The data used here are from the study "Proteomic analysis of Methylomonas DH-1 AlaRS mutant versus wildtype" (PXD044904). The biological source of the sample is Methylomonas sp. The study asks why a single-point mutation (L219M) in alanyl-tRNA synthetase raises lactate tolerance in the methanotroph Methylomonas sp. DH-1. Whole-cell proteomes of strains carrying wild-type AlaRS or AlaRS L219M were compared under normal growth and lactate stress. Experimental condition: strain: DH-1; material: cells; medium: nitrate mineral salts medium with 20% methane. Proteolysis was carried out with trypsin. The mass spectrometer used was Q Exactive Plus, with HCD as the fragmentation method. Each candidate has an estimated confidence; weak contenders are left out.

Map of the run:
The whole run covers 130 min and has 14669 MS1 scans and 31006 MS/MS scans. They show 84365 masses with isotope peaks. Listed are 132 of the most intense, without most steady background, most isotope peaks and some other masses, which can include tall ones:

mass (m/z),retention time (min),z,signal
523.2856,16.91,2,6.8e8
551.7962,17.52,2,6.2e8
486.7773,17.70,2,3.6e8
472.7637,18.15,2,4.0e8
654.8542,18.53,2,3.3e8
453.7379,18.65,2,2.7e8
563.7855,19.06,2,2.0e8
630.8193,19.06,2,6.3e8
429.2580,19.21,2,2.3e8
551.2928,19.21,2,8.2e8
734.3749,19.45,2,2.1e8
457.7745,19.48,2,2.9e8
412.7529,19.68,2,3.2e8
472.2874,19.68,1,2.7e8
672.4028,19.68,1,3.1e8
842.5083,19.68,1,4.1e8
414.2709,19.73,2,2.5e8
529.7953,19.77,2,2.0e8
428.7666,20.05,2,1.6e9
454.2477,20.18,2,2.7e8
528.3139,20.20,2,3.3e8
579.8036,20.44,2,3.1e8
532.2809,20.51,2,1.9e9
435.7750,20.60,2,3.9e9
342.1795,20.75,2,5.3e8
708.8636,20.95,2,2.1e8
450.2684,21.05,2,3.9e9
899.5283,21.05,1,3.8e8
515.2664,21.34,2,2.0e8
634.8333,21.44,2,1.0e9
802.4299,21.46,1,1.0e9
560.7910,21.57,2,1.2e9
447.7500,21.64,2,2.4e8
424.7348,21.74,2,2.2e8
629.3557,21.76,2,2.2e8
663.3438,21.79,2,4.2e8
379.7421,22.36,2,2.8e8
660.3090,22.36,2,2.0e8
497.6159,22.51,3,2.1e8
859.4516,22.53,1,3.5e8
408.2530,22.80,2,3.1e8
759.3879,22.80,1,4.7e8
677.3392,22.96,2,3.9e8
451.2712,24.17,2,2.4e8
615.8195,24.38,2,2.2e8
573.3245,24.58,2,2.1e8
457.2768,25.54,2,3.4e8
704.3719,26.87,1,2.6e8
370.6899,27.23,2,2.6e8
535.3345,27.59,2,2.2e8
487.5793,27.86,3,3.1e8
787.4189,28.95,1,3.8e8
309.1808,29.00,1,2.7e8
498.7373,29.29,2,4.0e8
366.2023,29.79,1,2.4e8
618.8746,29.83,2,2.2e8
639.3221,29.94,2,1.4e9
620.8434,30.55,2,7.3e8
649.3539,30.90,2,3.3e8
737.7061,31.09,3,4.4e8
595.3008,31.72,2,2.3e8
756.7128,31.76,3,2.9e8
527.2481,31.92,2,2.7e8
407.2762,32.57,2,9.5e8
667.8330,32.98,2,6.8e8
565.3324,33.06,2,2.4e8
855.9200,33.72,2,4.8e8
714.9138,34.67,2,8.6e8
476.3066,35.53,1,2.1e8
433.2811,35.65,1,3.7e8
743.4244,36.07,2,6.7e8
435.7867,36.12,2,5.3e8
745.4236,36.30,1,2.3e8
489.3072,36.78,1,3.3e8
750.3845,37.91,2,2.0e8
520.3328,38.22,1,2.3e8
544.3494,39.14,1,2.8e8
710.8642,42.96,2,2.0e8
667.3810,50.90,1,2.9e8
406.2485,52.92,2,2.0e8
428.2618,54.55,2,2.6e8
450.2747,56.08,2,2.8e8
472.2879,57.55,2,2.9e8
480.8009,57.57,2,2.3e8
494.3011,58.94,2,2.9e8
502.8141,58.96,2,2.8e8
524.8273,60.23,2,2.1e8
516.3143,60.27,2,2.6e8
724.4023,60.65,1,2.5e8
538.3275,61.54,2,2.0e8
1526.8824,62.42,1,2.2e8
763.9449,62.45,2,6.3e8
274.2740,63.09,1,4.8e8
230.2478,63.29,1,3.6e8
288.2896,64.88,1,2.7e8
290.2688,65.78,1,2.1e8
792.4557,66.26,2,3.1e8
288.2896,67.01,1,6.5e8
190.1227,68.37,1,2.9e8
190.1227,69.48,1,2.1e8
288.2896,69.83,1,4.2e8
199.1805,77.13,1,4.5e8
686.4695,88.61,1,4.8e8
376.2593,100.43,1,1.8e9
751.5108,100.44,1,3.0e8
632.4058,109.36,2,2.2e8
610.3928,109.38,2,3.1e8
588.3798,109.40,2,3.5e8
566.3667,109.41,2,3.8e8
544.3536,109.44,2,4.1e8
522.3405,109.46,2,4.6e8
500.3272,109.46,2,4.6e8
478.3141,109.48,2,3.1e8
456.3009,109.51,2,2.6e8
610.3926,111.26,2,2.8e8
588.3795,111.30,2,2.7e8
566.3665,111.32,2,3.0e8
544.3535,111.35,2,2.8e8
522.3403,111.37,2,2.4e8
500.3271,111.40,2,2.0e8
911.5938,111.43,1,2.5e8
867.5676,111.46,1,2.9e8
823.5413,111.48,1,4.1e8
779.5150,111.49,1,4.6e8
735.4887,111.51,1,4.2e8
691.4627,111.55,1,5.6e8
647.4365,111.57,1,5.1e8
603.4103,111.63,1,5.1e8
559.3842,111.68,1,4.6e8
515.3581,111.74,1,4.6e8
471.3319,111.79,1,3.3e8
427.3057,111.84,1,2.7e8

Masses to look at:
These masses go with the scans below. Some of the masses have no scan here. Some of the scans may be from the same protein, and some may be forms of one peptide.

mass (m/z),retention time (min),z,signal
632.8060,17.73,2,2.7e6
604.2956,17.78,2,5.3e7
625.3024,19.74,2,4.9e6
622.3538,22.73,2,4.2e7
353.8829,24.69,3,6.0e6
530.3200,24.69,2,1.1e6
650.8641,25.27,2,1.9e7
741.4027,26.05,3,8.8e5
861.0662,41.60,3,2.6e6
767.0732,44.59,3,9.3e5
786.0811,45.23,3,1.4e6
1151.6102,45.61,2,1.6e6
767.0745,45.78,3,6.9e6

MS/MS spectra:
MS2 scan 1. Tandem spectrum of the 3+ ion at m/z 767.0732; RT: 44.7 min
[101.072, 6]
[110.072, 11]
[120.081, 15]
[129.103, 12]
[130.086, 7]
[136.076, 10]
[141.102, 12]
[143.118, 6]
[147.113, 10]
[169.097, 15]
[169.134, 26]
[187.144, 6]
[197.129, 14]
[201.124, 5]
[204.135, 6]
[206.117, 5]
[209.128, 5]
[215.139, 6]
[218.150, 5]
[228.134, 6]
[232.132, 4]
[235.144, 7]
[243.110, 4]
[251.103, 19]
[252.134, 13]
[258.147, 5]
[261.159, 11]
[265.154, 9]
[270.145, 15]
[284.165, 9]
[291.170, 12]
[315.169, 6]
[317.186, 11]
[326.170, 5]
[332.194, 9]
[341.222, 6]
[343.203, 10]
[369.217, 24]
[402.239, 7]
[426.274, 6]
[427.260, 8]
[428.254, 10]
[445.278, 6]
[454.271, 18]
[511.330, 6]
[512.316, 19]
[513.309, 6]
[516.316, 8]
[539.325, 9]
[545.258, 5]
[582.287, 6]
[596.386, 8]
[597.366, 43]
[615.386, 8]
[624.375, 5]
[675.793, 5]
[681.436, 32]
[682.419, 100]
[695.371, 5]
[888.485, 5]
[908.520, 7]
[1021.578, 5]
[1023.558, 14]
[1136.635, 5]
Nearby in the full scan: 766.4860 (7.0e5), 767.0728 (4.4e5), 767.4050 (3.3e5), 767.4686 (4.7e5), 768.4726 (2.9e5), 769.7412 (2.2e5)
Assigned peaks:
ion	m/z
imm Q	101.072
imm H	110.072
imm F	120.081
y1-18	129.103
y1-17	130.086
imm Y	136.076
y1	147.113
y2-17	201.124
y2	218.150
a2	251.103
int. PAT-18	252.134
int. PAT	270.145
y3-17	315.169
y3	332.194
y4-17	428.254
y4	445.278
y5	516.316
y6	615.386
y10	1023.558
y11	1136.635
Putative peptide: DYPATIFLNQLDGHVVAINAK - uncertain / DYPATIFLNQLDGHVVALNAK - uncertain
The sequence fits with Ile and with Leu.
From: Methanol dehydrogenase (A1356_03225, A0A291ILX5, Methylomonas koyamae)

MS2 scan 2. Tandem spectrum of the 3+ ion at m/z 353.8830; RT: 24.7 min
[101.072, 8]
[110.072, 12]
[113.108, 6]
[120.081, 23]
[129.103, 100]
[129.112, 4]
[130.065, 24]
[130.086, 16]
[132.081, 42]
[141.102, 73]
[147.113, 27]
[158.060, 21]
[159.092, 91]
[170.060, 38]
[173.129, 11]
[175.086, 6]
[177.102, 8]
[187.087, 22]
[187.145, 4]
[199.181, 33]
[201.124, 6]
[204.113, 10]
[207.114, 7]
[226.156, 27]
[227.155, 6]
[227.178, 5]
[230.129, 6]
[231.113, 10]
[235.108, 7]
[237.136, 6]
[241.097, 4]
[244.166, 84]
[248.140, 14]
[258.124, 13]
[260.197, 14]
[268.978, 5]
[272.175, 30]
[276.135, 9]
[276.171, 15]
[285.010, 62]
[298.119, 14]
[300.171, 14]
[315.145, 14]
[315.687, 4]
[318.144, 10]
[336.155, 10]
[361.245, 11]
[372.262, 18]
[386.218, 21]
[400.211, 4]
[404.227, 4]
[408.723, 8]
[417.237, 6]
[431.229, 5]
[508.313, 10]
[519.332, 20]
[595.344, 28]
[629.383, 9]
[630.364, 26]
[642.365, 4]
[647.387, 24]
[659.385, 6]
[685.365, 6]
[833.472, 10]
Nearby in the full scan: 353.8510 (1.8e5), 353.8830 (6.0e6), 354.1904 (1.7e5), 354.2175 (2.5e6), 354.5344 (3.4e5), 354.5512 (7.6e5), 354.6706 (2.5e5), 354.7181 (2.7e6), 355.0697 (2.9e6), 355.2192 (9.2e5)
Assigned peaks:
ion	m/z
imm Q	101.072
imm F	120.081
y1-18	129.103
y1-17	130.086
y1	147.113
imm W	159.092
a2	199.181
y2-18	226.156
b2	227.178
y2	244.166
y5-17^2	315.687
y3	372.262
int. QFK	404.227
y6-17^2	408.723
y6^2	417.237
y4	519.332
y5-17	630.364
y5	647.387
y6	833.472
Putative peptide: ILWQFKPK - secure
From: Methanol dehydrogenase (A1356_03225, A0A291ILX5, Methylomonas koyamae)

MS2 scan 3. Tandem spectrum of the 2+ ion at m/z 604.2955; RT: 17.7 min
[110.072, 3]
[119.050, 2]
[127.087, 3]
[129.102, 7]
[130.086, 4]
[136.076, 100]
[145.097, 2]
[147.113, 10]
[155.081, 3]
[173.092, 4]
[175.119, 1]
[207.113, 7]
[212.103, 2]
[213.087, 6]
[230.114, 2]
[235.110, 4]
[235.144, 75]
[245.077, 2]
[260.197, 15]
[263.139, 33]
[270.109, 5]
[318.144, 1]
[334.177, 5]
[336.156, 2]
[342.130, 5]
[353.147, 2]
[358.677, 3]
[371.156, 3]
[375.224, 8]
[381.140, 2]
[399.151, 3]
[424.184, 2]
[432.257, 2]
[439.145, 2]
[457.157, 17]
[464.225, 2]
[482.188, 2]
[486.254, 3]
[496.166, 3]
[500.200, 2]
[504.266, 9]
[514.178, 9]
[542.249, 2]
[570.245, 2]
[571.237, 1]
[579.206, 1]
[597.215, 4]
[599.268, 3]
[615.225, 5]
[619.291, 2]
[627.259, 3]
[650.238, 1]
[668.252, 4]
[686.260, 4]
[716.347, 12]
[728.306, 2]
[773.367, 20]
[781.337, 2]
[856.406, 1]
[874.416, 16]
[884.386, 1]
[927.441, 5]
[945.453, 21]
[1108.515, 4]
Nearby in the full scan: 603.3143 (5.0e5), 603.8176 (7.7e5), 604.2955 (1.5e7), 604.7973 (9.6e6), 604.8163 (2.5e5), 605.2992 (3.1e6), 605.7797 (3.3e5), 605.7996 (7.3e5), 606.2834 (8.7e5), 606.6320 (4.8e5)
Assigned peaks:
ion	m/z
int. GP-28	127.087
y1-18	129.102
y1-17	130.086
imm Y	136.076
int. AT-28	145.097
y1	147.113
int. GP	155.081
int. AT	173.092
int. YA-28	207.113
int. ATG-18	212.103
int. PD	213.087
int. ATG	230.114
int. YA	235.110
a2	235.144
int. DE	245.077
y2	260.197
b2	263.139
int. GPD	270.109
int. YAT-18	318.144
b3	334.177
int. YAT	336.156
int. PDE	342.130
y6^2	358.677
int. TGPD	371.156
y3	375.224
int. GPDE	399.151
int. PDED	457.157
y9-18^2	464.225
y4-18	486.254
y4	504.266
int. PDEDI	570.245
y5	619.291
y6	716.347
y7	773.367
y8-18	856.406
y8	874.416
y9-18	927.441
y9	945.453
y10	1108.515
Putative peptide: VYATGPDEDIK - favoured / VYATGPDEDLK - outside chance
The sequence fits with Ile and with Leu.
From: Methanol dehydrogenase (A1356_03225, A0A291ILX5, Methylomonas koyamae)

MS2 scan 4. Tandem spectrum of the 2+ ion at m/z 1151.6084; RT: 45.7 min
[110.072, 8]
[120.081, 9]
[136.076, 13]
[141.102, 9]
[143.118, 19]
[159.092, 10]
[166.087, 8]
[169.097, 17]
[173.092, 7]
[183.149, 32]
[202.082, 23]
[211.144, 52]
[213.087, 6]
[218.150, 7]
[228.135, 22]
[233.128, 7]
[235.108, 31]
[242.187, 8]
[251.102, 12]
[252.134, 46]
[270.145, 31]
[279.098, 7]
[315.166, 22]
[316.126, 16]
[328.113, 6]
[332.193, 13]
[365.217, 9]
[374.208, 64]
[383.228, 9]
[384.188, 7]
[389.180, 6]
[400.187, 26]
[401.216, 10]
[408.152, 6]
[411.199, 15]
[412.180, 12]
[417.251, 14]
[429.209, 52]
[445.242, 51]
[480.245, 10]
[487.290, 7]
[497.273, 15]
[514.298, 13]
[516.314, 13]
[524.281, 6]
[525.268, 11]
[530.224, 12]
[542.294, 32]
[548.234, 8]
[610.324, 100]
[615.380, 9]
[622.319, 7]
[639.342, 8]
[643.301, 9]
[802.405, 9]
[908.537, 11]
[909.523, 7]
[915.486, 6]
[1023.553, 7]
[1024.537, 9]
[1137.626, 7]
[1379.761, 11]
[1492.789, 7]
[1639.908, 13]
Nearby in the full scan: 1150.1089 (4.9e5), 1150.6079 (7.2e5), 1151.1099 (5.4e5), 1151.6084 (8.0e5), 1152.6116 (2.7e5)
Assigned peaks:
ion	m/z
imm H	110.072
imm F	120.081
imm Y	136.076
y2	218.150
a2	251.102
b2	279.098
y3-17	315.166
y3	332.193
y5	516.314
b5-18	530.224
b5	548.234
y6	615.380
b6-18	643.301
y9	908.537
y10	1023.553
Putative peptide: DYPATIFLNQLDGHVVAINAK as its M+3 isotope - outside chance / DYPATIFLNQLDGHVVALNAK as its M+3 isotope - outside chance / DYPATIFLN[Deamidated]QLDGHVVAINAK as its M+2 isotope - outside chance / DYPATIFLNQ[Deamidated]LDGHVVAINAK as its M+2 isotope - outside chance
From: Methanol dehydrogenase (A1356_03225, A0A291ILX5, Methylomonas koyamae)

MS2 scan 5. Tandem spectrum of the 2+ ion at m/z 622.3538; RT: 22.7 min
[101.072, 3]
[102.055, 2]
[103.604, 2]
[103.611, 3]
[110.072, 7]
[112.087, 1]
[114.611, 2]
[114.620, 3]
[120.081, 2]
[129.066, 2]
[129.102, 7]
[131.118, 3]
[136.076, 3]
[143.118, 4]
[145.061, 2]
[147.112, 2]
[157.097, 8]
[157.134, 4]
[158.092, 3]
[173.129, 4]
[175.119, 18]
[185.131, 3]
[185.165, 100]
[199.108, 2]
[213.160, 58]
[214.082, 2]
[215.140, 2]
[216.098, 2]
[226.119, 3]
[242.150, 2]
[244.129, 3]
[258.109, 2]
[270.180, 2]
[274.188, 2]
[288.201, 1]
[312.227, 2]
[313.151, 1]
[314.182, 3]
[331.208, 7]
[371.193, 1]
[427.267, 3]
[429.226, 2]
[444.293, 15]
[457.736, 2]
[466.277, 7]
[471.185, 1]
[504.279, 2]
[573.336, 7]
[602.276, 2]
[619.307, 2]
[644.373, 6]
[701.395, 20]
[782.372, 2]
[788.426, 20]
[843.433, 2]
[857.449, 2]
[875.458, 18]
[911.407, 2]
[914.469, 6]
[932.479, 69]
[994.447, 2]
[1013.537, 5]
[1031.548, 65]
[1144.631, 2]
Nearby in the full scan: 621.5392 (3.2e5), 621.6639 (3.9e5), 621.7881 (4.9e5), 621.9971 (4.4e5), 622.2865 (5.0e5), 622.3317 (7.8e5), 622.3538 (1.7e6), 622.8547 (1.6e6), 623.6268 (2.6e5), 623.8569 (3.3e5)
Assigned peaks:
ion	m/z
int. GA-28	101.072
imm E	102.055
imm R-17	112.087
int. GA	129.066
int. VG-28	129.102
int. GS	145.061
int. VG	157.097
y1-17	158.092
y1	175.119
a2	185.165
b2	213.160
int. SGA	216.098
int. VGS-18	226.119
int. VGS	244.129
int. GAE	258.109
int. IVG	270.180
y2	274.188
b3	312.227
y3-17	314.182
y3	331.208
int. GAEL	371.193
y4-17	427.267
y9-18^2	429.226
y4	444.293
y10-18^2	457.736
y5	573.336
y6	644.373
y7	701.395
y8	788.426
y9-18	857.449
y9	875.458
y10-18	914.469
y10	932.479
y11-18	1013.537
y11	1031.548
y12	1144.631
Putative peptide: VIVGSSGAELGVR - secure
From: Methanol dehydrogenase (A1356_03225, A0A291ILX5, Methylomonas koyamae)

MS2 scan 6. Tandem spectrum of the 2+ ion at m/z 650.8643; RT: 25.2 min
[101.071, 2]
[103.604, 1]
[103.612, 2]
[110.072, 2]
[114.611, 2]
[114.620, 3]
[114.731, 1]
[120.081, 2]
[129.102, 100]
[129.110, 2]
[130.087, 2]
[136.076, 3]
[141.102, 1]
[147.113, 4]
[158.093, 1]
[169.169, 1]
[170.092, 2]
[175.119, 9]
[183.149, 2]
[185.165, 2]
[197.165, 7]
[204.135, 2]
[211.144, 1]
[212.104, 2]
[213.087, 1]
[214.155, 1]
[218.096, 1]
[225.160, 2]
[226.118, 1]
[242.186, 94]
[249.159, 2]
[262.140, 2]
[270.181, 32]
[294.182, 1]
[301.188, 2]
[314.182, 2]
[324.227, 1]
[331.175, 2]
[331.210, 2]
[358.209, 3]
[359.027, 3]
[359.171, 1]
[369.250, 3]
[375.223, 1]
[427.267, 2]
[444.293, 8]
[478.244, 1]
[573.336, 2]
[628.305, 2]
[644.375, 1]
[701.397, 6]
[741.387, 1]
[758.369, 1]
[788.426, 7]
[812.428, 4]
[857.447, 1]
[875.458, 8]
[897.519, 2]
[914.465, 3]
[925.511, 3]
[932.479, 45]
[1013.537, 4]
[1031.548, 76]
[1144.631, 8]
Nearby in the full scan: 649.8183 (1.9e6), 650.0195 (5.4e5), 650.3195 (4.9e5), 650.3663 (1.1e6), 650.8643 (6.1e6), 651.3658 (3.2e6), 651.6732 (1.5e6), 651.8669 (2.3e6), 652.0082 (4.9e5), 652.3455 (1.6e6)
Compared with scan 5, the neutral mass is about 57.02 Da heavier. Recurring here: that scan's y5, y6, y7, y8, y9, y10, y11 and y12. Moved by the same mass: that scan's b2 to 270.181, b3 to 369.250.
Assigned peaks:
ion	m/z
a1	129.102
y1-17	158.093
y1	175.119
a2	242.186
b2	270.181
y3-17	314.182
y3	331.210
b3	369.250
y4-17	427.267
y4	444.293
y5	573.336
y6	644.375
y7	701.397
y8	788.426
y9	875.458
y10-18	914.465
y10	932.479
y11-18	1013.537
y11	1031.548
y12	1144.631
Putative peptide: [Carbamidomethyl]-VIVGSSGAELGVR - favoured
From: Methanol dehydrogenase (A1356_03225, A0A291ILX5, Methylomonas koyamae), if the peptide is right

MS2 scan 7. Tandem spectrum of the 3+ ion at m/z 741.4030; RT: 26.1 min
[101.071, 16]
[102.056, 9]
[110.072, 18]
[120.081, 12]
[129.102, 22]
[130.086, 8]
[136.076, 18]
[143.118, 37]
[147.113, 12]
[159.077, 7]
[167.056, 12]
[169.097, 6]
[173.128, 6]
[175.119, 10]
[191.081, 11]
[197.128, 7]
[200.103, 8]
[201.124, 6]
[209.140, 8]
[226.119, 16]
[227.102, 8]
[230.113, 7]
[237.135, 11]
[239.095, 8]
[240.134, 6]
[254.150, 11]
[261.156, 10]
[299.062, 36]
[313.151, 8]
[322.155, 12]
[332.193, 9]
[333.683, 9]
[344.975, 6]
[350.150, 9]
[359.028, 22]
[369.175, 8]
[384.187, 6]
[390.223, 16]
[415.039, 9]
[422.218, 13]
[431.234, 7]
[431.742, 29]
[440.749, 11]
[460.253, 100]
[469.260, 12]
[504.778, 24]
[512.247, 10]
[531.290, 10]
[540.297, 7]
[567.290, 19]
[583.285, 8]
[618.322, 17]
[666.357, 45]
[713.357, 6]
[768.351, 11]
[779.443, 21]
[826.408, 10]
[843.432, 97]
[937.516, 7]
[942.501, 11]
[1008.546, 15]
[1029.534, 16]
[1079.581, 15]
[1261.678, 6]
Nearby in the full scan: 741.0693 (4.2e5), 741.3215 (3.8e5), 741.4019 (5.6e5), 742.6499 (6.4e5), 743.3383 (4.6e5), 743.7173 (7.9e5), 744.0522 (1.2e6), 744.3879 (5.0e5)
Assigned peaks:
ion	m/z
imm Q	101.071
imm H	110.072
y1-18	129.102
y1-17	130.086
y1	147.113
int. SA	159.077
int. LS-28	173.128
int. VP	197.128
int. AQ	200.103
int. LS	201.124
a2	209.140
int. PQ	226.119
int. TGA	230.113
b2	237.135
y2	261.156
int. PQS	313.151
y3	332.193
b7^2	333.683
int. PQSA	384.187
b8^2	390.223
y8^2	422.218
b9-18^2	431.742
b9^2	440.749
y4	460.253
b10^2	469.260
b11^2	504.778
int. PQSAQ	512.247
y5	531.290
b12^2	540.297
b6	567.290
int. PQSAQA	583.285
y6	618.322
b7	666.357
b8	779.443
y8-17	826.408
y8	843.432
b10	937.516
y9	942.501
b11	1008.546
y10	1029.534
b12	1079.581
Putative peptide: HVATSAVLTGAALSVPQSAQANK as its M+1 isotope - secure
From: Methanol dehydrogenase (A1356_03225, A0A291ILX5, Methylomonas koyamae)

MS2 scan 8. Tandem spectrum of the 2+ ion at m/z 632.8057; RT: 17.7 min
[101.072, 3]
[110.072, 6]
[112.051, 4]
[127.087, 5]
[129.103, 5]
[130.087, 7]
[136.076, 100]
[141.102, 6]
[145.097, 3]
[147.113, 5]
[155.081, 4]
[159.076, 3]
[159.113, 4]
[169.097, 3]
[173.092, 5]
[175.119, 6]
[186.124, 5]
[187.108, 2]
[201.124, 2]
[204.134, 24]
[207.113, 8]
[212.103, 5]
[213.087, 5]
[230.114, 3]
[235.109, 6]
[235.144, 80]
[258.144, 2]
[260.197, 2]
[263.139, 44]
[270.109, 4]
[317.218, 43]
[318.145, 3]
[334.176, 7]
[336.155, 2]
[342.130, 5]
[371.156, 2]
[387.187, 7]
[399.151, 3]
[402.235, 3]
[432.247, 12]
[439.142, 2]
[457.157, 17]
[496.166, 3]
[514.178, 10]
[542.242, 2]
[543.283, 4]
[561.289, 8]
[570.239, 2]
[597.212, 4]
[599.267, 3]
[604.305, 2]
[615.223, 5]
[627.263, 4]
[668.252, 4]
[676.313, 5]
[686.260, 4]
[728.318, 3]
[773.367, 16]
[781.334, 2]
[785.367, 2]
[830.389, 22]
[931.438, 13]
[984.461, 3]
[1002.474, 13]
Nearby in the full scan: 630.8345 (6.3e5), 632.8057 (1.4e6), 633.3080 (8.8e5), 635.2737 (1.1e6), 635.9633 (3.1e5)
Assigned peaks:
ion	m/z
int. GP-28	127.087
imm Y	136.076
int. AT-28	145.097
int. GP	155.081
int. TG	159.076
int. AT	173.092
y1-18	186.124
y1-17	187.108
y1	204.134
int. YA-28	207.113
int. ATG-18	212.103
int. PD	213.087
int. ATG	230.114
int. YA	235.109
a2	235.144
b2	263.139
int. GPD	270.109
y2	317.218
int. YAT-18	318.145
b3	334.176
int. YAT	336.155
int. PDE	342.130
int. TGPD	371.156
y6^2	387.187
int. GPDE	399.151
y3	432.247
int. PDED	457.157
y4	561.289
int. PDEDI	570.239
y5	676.313
y6	773.367
y7	830.389
y8	931.438
y9-18	984.461
y9	1002.474
Putative peptide: VYATGPDEDIK[Carbamidomethyl] - outside chance / VYATGPDED[Carbamidomethyl]IK - outside chance / VYATGPDED[Carbamidomethyl]LK - outside chance
From: Methanol dehydrogenase (A1356_03225, A0A291ILX5, Methylomonas koyamae), if the peptide is right

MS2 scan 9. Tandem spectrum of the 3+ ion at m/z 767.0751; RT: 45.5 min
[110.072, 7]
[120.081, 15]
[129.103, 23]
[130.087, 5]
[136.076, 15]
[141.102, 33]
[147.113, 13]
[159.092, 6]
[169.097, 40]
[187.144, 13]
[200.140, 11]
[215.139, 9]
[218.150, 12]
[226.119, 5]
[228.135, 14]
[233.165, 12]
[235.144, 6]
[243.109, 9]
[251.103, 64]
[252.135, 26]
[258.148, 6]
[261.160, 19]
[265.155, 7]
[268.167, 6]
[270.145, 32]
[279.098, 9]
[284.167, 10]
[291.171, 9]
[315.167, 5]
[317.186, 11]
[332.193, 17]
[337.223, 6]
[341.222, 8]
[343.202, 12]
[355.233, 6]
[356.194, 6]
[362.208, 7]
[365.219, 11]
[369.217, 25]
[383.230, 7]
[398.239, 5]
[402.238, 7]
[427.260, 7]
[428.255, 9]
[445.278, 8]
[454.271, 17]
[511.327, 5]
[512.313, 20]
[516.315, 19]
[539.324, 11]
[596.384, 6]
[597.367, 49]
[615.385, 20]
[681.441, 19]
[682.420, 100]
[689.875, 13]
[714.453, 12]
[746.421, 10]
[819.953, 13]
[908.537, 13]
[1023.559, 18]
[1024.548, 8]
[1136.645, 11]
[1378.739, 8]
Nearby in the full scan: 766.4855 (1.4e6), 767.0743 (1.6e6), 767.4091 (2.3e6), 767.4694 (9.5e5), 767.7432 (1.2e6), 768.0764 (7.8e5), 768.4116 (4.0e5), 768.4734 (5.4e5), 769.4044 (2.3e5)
Assigned peaks:
ion	m/z
imm H	110.072
imm F	120.081
y1-18	129.103
y1-17	130.087
imm Y	136.076
y1	147.113
y2-18	200.140
y2	218.150
a2	251.103
int. PAT-18	252.135
int. PAT	270.145
b2	279.098
y3-17	315.167
y3	332.193
int. LNQ	356.194
int. TIF	362.208
int. PATI	383.230
int. VAIN	398.239
y4-17	428.255
y4	445.278
y5	516.315
y6	615.385
y13^2	689.875
y7	714.453
y14^2	746.421
y15^2	819.953
y9	908.537
y10	1023.559
y11	1136.645
y13	1378.739
Putative peptide: DYPATIFLNQLDGHVVAINAK - uncertain / DYPATIFLNQLDGHVVALNAK - uncertain
The sequence fits with Ile and with Leu.
From: Methanol dehydrogenase (A1356_03225, A0A291ILX5, Methylomonas koyamae)

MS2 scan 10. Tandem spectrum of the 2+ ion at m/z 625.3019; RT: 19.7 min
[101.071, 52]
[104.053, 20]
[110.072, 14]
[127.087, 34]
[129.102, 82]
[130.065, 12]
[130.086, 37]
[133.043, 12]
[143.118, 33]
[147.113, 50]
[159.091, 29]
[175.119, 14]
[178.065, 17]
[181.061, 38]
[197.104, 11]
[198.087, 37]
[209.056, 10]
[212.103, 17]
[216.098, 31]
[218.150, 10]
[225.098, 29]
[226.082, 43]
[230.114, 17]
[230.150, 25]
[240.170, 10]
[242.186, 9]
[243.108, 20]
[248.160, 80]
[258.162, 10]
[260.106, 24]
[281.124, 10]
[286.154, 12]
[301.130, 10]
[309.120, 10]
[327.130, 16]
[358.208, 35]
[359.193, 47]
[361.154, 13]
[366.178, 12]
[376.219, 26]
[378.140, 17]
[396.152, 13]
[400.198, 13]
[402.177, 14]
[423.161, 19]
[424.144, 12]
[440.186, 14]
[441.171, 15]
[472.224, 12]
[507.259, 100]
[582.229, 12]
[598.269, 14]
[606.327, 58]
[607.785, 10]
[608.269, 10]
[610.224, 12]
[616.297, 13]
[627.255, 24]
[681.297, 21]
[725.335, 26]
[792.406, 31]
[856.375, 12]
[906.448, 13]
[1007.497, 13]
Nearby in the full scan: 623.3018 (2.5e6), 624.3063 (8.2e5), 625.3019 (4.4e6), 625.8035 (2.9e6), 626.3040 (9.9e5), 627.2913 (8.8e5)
Assigned peaks:
ion	m/z
a1	101.071
imm M	104.053
y1-18	129.102
y1-17	130.086
y1	147.113
imm W	159.091
int. NT-18	198.087
int. QT-18	212.103
int. NT	216.098
b2-18	225.098
b2-17	226.082
int. QT	230.114
y2-18	230.150
b2	243.108
y2	248.160
int. WV-28	258.162
int. MQ	260.106
int. WV	286.154
int. NW	301.130
b3-17	327.130
y3-18	358.208
y3-17	359.193
int. MQT	361.154
y3	376.219
int. NWV	400.198
int. TNW	402.177
b4-18	440.186
b4-17	441.171
y4	507.259
y5	606.327
parent-18^2	616.297
b5-17	627.255
b6-18	725.335
y6	792.406
b7-18	856.375
y7	906.448
y8	1007.497
Putative peptide: QNTNWVMQTK - secure
From: Methanol dehydrogenase (A1356_03225, A0A291ILX5, Methylomonas koyamae)

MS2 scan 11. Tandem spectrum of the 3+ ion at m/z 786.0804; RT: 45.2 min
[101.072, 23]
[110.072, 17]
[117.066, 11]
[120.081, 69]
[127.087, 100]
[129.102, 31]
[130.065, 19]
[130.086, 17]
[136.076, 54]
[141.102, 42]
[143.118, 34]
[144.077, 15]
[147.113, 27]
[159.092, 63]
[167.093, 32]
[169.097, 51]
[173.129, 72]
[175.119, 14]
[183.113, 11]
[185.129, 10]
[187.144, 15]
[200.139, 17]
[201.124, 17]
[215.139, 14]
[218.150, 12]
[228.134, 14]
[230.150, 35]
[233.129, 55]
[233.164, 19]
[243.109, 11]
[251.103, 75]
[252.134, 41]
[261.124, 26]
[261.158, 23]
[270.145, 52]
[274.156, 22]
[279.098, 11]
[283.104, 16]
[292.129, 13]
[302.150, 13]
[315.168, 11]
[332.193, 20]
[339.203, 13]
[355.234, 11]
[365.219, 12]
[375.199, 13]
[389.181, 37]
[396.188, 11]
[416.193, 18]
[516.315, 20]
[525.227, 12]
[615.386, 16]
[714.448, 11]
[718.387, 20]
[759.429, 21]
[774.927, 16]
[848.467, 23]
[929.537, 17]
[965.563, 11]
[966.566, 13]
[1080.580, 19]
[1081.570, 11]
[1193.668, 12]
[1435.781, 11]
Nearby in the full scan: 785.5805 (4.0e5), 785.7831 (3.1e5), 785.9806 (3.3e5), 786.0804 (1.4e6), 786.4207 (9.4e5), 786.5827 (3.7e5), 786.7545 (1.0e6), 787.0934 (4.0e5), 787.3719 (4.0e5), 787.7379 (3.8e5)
Assigned peaks:
ion	m/z
imm Q	101.072
imm H	110.072
imm F	120.081
y1-18	129.102
y1-17	130.086
imm Y	136.076
y1	147.113
y2-18	200.139
y2-17	201.124
y2	218.150
a2	251.103
int. PAT-18	252.134
int. PAT	270.145
b2	279.098
y3-17	315.168
y3	332.193
y5	516.315
y6	615.386
y7	714.448
y13^2	718.387
y14^2	774.927
y15^2	848.467
y9	965.563
y9+i	966.566
y10	1080.580
y11	1193.668
y13	1435.781
Putative peptide: DYPATIFLNQLDGH[Carbamidomethyl]VVAINAK - outside chance / DYPATIFLNQLDGH[Carbamidomethyl]VVALNAK - outside chance
The sequence fits with Ile and with Leu.
From: Methanol dehydrogenase (A1356_03225, A0A291ILX5, Methylomonas koyamae), if the peptide is right

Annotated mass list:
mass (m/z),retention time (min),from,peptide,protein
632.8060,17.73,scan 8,VYATGPDEDIK[Carbamidomethyl] (only a guess),"Methanol dehydrogenase (A0A291ILX5), if the peptide is right"
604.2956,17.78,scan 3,VYATGPDEDIK (I or L uncertain),Methanol dehydrogenase (A0A291ILX5)
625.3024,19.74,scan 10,QNTNWVMQTK,Methanol dehydrogenase (A0A291ILX5)
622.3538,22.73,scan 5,VIVGSSGAELGVR,Methanol dehydrogenase (A0A291ILX5)
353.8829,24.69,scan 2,ILWQFKPK,Methanol dehydrogenase (A0A291ILX5)
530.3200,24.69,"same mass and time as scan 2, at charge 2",ILWQFKPK,Methanol dehydrogenase (A0A291ILX5)
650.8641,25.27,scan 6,[Carbamidomethyl]-VIVGSSGAELGVR (uncertain),"Methanol dehydrogenase (A0A291ILX5), if the peptide is right"
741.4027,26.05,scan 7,HVATSAVLTGAALSVPQSAQANK as its M+1 isotope,Methanol dehydrogenase (A0A291ILX5)
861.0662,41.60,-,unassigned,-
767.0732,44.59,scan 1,DYPATIFLNQLDGHVVAINAK (I or L uncertain),Methanol dehydrogenase (A0A291ILX5)
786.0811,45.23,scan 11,DYPATIFLNQLDGH[Carbamidomethyl]VVAINAK (only a guess),"Methanol dehydrogenase (A0A291ILX5), if the peptide is right"
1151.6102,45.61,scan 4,DYPATIFLNQLDGHVVAINAK as its M+3 isotope (I or L uncertain),Methanol dehydrogenase (A0A291ILX5)
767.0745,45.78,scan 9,DYPATIFLNQLDGHVVAINAK (I or L uncertain),Methanol dehydrogenase (A0A291ILX5)

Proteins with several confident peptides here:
- Scans 1, 2, 3, 4, 5, 7, 9 and 10: 6 peptides of Methanol dehydrogenase (A1356_03225, A0A291ILX5, Methylomonas koyamae). These scans cover residues 9-31, 39-48, 115-122, 148-168, 198-210 and 227-237 of its 602 residues. Scans 6, 8 and 11 may belong here too.